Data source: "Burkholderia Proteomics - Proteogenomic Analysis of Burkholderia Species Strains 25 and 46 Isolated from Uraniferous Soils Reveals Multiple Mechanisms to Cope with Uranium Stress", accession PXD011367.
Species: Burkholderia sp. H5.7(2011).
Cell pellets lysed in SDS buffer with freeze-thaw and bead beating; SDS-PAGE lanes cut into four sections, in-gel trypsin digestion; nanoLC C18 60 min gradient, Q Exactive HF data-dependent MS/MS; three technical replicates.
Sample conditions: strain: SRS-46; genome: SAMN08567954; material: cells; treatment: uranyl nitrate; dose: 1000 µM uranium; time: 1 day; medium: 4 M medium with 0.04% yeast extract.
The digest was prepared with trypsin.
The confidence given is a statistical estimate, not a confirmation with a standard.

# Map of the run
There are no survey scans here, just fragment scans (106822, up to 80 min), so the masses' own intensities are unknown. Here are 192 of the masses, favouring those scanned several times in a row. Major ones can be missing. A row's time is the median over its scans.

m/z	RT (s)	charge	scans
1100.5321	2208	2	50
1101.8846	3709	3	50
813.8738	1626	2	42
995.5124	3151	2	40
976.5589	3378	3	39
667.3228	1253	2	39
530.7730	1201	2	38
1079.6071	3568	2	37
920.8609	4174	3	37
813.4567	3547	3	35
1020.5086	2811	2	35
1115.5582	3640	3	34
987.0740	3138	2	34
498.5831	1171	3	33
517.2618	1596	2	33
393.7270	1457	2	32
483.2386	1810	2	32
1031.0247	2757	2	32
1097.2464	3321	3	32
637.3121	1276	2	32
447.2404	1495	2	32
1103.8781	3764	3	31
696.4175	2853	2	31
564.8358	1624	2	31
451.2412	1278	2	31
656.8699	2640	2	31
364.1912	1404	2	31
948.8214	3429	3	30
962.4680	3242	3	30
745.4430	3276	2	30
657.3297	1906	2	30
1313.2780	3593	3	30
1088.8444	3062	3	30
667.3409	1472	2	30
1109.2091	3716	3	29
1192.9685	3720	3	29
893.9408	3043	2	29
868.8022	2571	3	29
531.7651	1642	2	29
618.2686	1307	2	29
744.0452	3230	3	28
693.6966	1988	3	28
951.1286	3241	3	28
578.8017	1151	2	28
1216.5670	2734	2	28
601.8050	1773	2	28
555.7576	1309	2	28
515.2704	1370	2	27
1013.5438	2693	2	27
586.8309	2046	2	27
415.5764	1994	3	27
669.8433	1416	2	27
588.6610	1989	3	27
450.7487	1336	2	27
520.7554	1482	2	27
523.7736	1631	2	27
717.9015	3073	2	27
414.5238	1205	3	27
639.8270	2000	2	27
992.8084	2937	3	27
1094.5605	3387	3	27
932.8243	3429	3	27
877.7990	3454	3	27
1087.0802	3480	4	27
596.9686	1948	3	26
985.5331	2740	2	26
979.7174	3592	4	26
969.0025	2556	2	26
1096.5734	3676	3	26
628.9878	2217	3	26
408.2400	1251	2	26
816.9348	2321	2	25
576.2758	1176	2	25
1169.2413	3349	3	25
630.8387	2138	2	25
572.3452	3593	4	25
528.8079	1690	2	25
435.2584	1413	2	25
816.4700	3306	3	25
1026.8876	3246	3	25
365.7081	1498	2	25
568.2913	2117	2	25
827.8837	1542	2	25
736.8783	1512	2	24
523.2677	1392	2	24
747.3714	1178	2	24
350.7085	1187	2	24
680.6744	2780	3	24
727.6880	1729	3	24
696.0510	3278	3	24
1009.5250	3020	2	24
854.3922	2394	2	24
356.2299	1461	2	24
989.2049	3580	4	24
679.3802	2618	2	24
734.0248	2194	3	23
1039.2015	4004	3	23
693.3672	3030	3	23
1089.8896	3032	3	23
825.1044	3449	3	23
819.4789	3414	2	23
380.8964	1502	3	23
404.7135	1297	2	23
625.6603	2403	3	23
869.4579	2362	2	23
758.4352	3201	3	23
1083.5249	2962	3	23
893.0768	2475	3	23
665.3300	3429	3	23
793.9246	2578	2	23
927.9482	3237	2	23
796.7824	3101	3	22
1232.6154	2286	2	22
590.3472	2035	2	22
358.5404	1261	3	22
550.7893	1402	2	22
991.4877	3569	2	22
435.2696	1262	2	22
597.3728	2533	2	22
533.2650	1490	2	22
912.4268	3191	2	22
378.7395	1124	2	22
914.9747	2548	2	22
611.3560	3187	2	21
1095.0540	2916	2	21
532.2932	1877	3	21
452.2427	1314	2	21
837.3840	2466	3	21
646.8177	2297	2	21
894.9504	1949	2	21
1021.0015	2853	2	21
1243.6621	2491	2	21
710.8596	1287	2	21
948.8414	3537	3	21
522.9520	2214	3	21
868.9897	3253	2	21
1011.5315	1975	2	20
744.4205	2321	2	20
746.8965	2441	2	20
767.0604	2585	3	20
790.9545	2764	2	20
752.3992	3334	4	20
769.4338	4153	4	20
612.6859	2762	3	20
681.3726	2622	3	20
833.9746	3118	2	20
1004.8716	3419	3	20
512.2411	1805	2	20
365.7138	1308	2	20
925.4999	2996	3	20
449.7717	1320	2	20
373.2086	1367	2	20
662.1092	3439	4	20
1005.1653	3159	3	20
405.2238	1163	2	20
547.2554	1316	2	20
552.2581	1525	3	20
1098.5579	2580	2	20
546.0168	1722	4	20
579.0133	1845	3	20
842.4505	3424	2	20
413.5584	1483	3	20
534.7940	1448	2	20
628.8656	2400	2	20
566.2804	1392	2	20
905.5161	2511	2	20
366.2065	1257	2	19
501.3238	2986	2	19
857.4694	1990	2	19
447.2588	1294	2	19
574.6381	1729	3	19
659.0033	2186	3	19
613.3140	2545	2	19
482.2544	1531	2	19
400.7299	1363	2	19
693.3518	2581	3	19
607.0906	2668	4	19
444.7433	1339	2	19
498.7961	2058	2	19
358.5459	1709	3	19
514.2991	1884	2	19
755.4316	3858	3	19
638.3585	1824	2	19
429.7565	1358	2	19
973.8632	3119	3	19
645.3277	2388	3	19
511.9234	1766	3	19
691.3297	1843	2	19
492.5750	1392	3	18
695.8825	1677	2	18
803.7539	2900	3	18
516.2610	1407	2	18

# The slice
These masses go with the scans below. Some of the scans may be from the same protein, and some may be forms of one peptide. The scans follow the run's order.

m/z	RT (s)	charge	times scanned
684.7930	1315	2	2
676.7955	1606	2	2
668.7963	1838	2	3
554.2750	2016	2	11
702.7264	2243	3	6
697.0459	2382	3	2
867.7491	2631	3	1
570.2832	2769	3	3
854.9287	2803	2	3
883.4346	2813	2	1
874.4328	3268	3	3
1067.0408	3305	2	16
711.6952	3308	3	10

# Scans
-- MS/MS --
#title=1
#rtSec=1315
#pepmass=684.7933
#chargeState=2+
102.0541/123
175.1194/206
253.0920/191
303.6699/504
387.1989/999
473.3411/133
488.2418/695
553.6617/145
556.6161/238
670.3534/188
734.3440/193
Fragment matches:
102.0541 → a1
175.1194 → y1
387.1989 → y3
488.2418 → y4
670.3534 → y6-CH4SO
734.3440 → y6
Proposed sequence: EAGETM[Oxidation]M[Oxidation]VTPDR
Confidence: good
Close rivals: none found

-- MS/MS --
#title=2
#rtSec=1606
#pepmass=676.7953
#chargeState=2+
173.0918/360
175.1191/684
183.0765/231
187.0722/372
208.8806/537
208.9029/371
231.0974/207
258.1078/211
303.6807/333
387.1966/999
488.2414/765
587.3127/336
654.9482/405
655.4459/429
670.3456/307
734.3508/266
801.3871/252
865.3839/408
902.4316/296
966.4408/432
Against scan 1, this peptide measures about 16.00 Da lighter. The peaks in common include that scan's y1, y3, y4 and y6.
Fragment matches:
173.0918 → a2
175.1191 → y1
183.0765 → b2-H2O
187.0722 → int(GE)
231.0974 → int(ET)
258.1078 → b3
387.1966 → y3
488.2414 → y4
587.3127 → y5
670.3456 → y6-CH4SO
734.3508 → y6
801.3871 → y7-CH4SO
865.3839 → y7
902.4316 → y8-CH4SO
966.4408 → y8
Proposed sequence: EAGETMM[Oxidation]VTPDR
Confidence: firm
Close rivals: none found

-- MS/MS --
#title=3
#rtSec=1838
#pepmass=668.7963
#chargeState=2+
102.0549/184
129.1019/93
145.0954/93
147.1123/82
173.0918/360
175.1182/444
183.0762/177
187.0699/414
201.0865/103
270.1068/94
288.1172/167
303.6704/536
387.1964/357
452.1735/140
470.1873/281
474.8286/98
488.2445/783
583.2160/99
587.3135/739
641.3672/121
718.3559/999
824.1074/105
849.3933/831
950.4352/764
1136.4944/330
Against scan 2, this peptide measures about 16.00 Da lighter. Shared peaks include scan 2's y1, y3, y4 and y5. Moved by the same mass: that scan's y6 to 718.3559, y7 to 849.3933, y8 to 950.4352.
Fragment matches:
102.0549 → a1
173.0918 → a2
175.1182 → y1
183.0762 → b2-H2O
187.0699 → int(GE)
201.0865 → b2
270.1068 → int(GET-H2O)
288.1172 → int(GET)
387.1964 → y3
470.1873 → b5-H2O
488.2445 → y4
587.3135 → y5
718.3559 → y6
849.3933 → y7
950.4352 → y8
1136.4944 → y10
Proposed sequence: EAGETMMVTPDR
Confidence: firm
Close rivals: none found

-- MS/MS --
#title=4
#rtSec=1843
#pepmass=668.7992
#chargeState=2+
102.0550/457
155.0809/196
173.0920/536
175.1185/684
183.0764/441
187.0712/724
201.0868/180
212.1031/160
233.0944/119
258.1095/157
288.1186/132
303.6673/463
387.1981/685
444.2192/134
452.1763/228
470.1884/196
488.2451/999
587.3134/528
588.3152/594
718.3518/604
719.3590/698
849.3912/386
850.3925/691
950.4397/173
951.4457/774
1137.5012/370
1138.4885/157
Same precursor as scan 3 and at about the same time. Shared peaks include scan 3's b2, y1, y3, y4, y5, y6, y7 and y8.
Fragment matches:
102.0550 → a1
173.0920 → a2
175.1185 → y1
183.0764 → b2-H2O
187.0712 → int(GE)
201.0868 → b2
233.0944 → int(TM)
258.1095 → b3
288.1186 → int(GET)
387.1981 → y3
470.1884 → b5-H2O
488.2451 → y4
587.3134 → y5
718.3518 → y6
849.3912 → y7
950.4397 → y8
Proposed sequence: EAGETMMVTPDR
Confidence: firm
Close rivals: none found

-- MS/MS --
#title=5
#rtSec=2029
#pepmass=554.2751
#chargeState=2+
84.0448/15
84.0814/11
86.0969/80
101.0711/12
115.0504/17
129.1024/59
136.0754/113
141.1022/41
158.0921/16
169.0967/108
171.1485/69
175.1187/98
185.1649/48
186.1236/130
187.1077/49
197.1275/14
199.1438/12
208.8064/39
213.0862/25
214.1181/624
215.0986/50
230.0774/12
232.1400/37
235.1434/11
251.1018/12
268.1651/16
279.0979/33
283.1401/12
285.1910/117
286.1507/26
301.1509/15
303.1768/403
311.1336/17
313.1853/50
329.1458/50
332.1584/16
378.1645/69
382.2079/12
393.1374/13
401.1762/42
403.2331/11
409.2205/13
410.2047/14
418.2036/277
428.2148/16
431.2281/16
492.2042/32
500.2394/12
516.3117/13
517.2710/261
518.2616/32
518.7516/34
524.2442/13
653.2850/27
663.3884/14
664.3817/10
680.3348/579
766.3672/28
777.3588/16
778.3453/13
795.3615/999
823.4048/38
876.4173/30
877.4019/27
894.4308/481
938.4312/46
Fragment matches:
115.0504 → b2
136.0754 → Imm-Y
158.0921 → y1-NH3
171.1485 → int(VV-CO)
175.1187 → y1
186.1236 → a3
199.1438 → int(VV)
214.1181 → b3
232.1400 → y2
251.1018 → int(DY-CO)
279.0979 → int(DY)
285.1910 → a4
286.1507 → y3-NH3
303.1768 → y3
313.1853 → b4
332.1584 → y6-NH3++
378.1645 → int(VDY)
401.1762 → y4-NH3
410.2047 → b5-H2O
418.2036 → y4
428.2148 → b5
517.2710 → y5
680.3348 → y6
795.3615 → y7
877.4019 → y8-NH3
894.4308 → y8
Proposed sequence: GGVVDYVDAGR
Confidence: firm
Close rivals: none found

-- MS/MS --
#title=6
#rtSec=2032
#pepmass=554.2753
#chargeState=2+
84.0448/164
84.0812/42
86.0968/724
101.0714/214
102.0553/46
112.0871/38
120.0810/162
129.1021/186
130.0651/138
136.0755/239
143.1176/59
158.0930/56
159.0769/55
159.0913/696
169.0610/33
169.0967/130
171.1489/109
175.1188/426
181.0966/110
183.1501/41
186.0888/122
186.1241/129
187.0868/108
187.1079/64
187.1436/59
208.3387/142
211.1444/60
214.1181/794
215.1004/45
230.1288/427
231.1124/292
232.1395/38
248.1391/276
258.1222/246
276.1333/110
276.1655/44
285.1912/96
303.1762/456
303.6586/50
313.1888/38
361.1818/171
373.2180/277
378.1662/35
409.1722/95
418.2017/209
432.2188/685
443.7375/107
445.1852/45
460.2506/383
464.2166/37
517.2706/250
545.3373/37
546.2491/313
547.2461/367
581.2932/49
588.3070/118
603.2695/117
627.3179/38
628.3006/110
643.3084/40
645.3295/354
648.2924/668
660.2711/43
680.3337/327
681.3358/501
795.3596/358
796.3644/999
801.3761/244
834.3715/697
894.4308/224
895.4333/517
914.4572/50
Same precursor as scan 5 and at about the same time. Shared peaks include scan 5's y1, y2, y3, y4, y5, y6, y7 and y8.
Fragment matches:
112.0871 → Imm-R-NH3
136.0755 → Imm-Y
158.0930 → y1-NH3
175.1188 → y1
186.1241 → a3
214.1181 → b3
232.1395 → y2
285.1912 → a4
303.1762 → y3
313.1888 → b4
378.1662 → int(VDY)
418.2017 → y4
517.2706 → y5
680.3337 → y6
795.3596 → y7
894.4308 → y8
Proposed sequence: GGVVDYVDAGR
Confidence: firm
Close rivals: none found

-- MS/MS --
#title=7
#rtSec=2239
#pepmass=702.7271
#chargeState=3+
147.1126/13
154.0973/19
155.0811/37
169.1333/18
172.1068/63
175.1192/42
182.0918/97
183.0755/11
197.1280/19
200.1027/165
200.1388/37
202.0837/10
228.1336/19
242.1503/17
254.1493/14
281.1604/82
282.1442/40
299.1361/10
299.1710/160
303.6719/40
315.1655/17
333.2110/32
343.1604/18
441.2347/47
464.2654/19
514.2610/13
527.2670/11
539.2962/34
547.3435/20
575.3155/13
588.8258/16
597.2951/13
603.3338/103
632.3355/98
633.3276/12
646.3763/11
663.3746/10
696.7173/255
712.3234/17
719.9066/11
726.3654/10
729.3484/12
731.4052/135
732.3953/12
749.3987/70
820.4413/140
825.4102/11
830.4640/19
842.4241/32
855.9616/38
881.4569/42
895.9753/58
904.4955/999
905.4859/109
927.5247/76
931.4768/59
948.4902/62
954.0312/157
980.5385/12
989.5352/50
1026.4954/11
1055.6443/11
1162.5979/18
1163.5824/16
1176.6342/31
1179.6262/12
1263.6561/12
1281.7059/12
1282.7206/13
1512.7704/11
Fragment matches:
169.1333 → int(VP-CO)
172.1068 → a2
175.1192 → y1
182.0918 → b2-H2O
183.0755 → b2-NH3
197.1280 → int(VP)
200.1027 → b2
281.1604 → b3-H2O
282.1442 → b3-NH3
299.1710 → b3
315.1655 → int(VGTG)
464.2654 → y9++
575.3155 → y5
603.3338 → y16+++
632.3355 → y6
696.7173 → p-H2O+++
731.4052 → y7
830.4640 → y8
855.9616 → y15++
895.9753 → y16-NH3++
904.4955 → y16++
927.5247 → y9
954.0312 → y17++
980.5385 → y18-H2O++
989.5352 → y18++
1162.5979 → b10-NH3
1179.6262 → b10
1281.7059 → y12
Proposed sequence: QAVPC[Carbamidomethyl]LRPEKPVVGTGIER
Confidence: firm
Close rivals: none found

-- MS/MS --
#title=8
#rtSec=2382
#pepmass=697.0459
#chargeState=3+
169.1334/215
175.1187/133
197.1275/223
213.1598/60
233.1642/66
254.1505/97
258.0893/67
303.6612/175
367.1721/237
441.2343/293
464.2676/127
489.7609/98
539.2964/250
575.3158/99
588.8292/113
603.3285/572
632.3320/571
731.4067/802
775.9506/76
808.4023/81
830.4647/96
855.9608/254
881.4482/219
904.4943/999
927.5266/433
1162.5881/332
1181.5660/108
Against scan 7, the neutral mass is about 17.04 Da lighter. The peaks in common include scan 7's y6, y7, y8, y9, y9++, y15++, y16++ and y16+++. Shifted by that mass: that scan's b10 to 1162.5881.
Fragment matches:
169.1334 → int(VP-CO)
175.1187 → y1
197.1275 → int(VP)
254.1505 → a3
258.0893 → int(PC[Carbamidomethyl])
464.2676 → y9++
575.3158 → y5
603.3285 → y16+++
632.3320 → y6
731.4067 → y7
775.9506 → y14++
808.4023 → b7
830.4647 → y8
855.9608 → y15++
904.4943 → y16++
927.5266 → y9
1162.5881 → b10
Proposed sequence: [Gln->pyro-Glu]-QAVPC[Carbamidomethyl]LRPEKPVVGTGIER
Confidence: firm
Close rivals: none found

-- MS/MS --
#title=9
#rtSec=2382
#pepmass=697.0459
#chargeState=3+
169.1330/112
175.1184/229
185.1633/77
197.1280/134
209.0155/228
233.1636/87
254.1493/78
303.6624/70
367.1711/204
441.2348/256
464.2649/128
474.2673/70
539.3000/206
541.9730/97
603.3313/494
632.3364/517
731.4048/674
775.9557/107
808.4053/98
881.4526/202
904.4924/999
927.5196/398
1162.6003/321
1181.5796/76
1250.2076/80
Same precursor as scan 8 and at about the same time. Recurring here: that scan's y1, y6, y7, y9, y9++, y14++, y16++ and y16+++.
Fragment matches:
169.1330 → int(VP-CO)
175.1184 → y1
197.1280 → int(VP)
254.1493 → a3
464.2649 → y9++
474.2673 → y4
603.3313 → y16+++
632.3364 → y6
731.4048 → y7
775.9557 → y14++
808.4053 → b7
904.4924 → y16++
927.5196 → y9
1162.6003 → b10
Proposed sequence: [Gln->pyro-Glu]-QAVPC[Carbamidomethyl]LRPEKPVVGTGIER
Confidence: good
Close rivals: none found

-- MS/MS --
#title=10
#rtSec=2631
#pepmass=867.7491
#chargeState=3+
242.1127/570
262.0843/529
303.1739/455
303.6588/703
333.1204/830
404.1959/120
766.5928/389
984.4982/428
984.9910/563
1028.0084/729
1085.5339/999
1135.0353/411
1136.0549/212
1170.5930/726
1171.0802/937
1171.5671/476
Fragment matches:
262.0843 → b2
303.1739 → y3
333.1204 → b3
984.4982 → y19++
984.9910 → y19++ isotope
1028.0084 → y20++
1085.5339 → y21++
1170.5930 → y23++
Proposed sequence: TC[Carbamidomethyl]AVDSGTTVQAFRGGVVDYVDAGR
Confidence: good
Close rivals: none found

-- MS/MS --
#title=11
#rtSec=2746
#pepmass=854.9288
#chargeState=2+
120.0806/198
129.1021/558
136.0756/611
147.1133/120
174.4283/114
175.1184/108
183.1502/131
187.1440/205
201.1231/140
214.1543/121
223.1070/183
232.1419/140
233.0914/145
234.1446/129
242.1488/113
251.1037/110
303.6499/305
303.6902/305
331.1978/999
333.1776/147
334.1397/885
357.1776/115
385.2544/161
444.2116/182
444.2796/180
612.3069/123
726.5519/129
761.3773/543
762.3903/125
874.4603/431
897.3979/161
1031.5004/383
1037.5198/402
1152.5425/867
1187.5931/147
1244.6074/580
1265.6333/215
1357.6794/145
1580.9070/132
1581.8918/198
Fragment matches:
136.0756 → Imm-Y
175.1184 → y1
201.1231 → b2
232.1419 → y2
357.1776 → int(DQI)
444.2116 → b4
761.3773 → y7
874.4603 → y8
1037.5198 → y9
1152.5425 → y10
1265.6333 → y11
Proposed sequence: VTDQIDYLSAIEEGR
Confidence: firm
Close rivals: none found

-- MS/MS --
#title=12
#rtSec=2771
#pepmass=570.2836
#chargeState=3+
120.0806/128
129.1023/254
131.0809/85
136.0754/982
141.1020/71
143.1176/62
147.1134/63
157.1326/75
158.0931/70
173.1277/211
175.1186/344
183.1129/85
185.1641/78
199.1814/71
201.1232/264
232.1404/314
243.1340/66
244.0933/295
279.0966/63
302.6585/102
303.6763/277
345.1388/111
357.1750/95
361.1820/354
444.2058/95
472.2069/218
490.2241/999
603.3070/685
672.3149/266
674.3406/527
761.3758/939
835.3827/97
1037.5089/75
Same neutral mass as scan 11, at another charge and at about the same time. The peaks in common include that scan's b2, b4, y1, y2, y7 and y9.
Fragment matches:
136.0754 → Imm-Y
158.0931 → y1-NH3
173.1277 → a2
175.1186 → y1
183.1129 → b2-H2O
201.1232 → b2
232.1404 → y2
243.1340 → int(IE)
244.0933 → int(DQ)
279.0966 → int(DY)
345.1388 → int(TDQ)
357.1750 → int(DQI)
361.1820 → y3
444.2058 → b4
472.2069 → y4-H2O
490.2241 → y4
603.3070 → y5
672.3149 → b6
674.3406 → y6
761.3758 → y7
835.3827 → b7
1037.5089 → y9
Proposed sequence: VTDQIDYLSAIEEGR
Confidence: firm
Close rivals: none found

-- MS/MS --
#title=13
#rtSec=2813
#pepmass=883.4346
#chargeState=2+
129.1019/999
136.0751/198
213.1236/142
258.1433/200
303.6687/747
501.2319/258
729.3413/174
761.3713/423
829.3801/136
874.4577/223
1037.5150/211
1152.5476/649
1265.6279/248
Fragment matches:
129.1019 → a1
136.0751 → Imm-Y
258.1433 → b2
501.2319 → b4
729.3413 → b6
761.3713 → y7
874.4577 → y8
1037.5150 → y9
1152.5476 → y10
1265.6279 → y11
Proposed sequence: [Carbamidomethyl]-VTDQIDYLSAIEEGR
Confidence: speculative
Close rivals: none found

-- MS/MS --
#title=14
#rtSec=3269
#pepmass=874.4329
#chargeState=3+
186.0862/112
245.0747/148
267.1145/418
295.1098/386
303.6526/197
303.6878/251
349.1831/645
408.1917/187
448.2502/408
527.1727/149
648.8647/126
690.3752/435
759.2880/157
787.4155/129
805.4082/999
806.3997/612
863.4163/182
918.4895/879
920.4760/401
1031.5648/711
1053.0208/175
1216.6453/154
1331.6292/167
Fragment matches:
186.0862 → int(AN)
245.0747 → int(DE)
267.1145 → a2
295.1098 → b2
349.1831 → y3
408.1917 → b3
448.2502 → y4
690.3752 → y6
805.4082 → y7
863.4163 → b8
918.4895 → y8
1031.5648 → y9
1216.6453 → y11
Proposed sequence: YMIAQANAAIDENGQLIDELVSSR
Confidence: good
Close rivals: none found

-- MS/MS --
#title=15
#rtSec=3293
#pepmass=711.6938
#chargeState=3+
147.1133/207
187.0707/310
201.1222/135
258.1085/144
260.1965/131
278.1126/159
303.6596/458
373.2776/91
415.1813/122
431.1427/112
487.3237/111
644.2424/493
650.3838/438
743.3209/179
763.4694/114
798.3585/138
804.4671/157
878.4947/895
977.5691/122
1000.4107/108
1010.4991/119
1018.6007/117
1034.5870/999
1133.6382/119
Fragment matches:
147.1133 → y1
187.0707 → int(GE)
258.1085 → int(AGE)
260.1965 → y2
278.1126 → int(YN)
373.2776 → y3
415.1813 → int(DEAV)
431.1427 → int(DDEA)
487.3237 → y4
644.2424 → b6
650.3838 → y5
743.3209 → b7
763.4694 → y6
878.4947 → y7
977.5691 → y8
1000.4107 → b10
1034.5870 → y9
1133.6382 → y10
Proposed sequence: VNDDEAVAGEVGVDIYNLIK
Confidence: firm
Close rivals: none found

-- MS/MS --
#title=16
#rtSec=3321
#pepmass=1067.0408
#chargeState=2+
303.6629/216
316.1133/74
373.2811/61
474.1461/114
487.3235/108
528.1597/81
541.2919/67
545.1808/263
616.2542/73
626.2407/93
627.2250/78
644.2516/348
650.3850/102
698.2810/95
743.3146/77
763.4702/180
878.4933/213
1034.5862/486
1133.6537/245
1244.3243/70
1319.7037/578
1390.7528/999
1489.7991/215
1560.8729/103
The same neutral mass as scan 15, in a different charge state and at about the same time. The peaks in common include scan 15's b7, y3, y4, y5, y6, y7, y9 and y10.
Fragment matches:
316.1133 → int(DEA)
373.2811 → y3
474.1461 → int(NDDE)
487.3235 → y4
616.2542 → a6
626.2407 → b6-H2O
627.2250 → b6-NH3
644.2516 → b6
650.3850 → y5
743.3146 → b7
763.4702 → y6
878.4933 → y7
1034.5862 → y9
1133.6537 → y10
1319.7037 → y12
1390.7528 → y13
1560.8729 → y15
Proposed sequence: VNDDEAVAGEVGVDIYNLIK
Confidence: firm
Close rivals: none found

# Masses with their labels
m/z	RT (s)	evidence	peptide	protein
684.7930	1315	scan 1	EAGETM[Oxidation]M[Oxidation]VTPDR	rpoB
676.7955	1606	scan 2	EAGETMM[Oxidation]VTPDR	rpoB
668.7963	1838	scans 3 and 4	EAGETMMVTPDR	rpoB
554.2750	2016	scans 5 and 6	GGVVDYVDAGR	rpoB
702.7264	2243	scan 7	QAVPC[Carbamidomethyl]LRPEKPVVGTGIER	rpoB
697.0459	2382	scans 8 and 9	[Gln->pyro-Glu]-QAVPC[Carbamidomethyl]LRPEKPVVGTGIER	rpoB
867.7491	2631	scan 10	TC[Carbamidomethyl]AVDSGTTVQAFRGGVVDYVDAGR	rpoB
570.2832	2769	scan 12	VTDQIDYLSAIEEGR	rpoB
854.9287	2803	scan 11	VTDQIDYLSAIEEGR	rpoB
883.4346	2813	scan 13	[Carbamidomethyl]-VTDQIDYLSAIEEGR (only a guess)	rpoB, if the peptide is right
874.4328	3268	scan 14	YMIAQANAAIDENGQLIDELVSSR	rpoB
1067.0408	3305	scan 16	VNDDEAVAGEVGVDIYNLIK	rpoB
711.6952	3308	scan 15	VNDDEAVAGEVGVDIYNLIK	rpoB

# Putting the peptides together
- Scans 1, 2, 3, 4, 5, 6, 7, 8, 9, 10, 11, 12, 14, 15 and 16: 7 peptides of DNA-directed RNA polymerase subunit beta (rpoB, A0A0J5VT28, Burkholderia cepacia). These scans cover residues 605-655, 694-737 and 742-761 of its 1368 residues. Scan 13 may belong here too.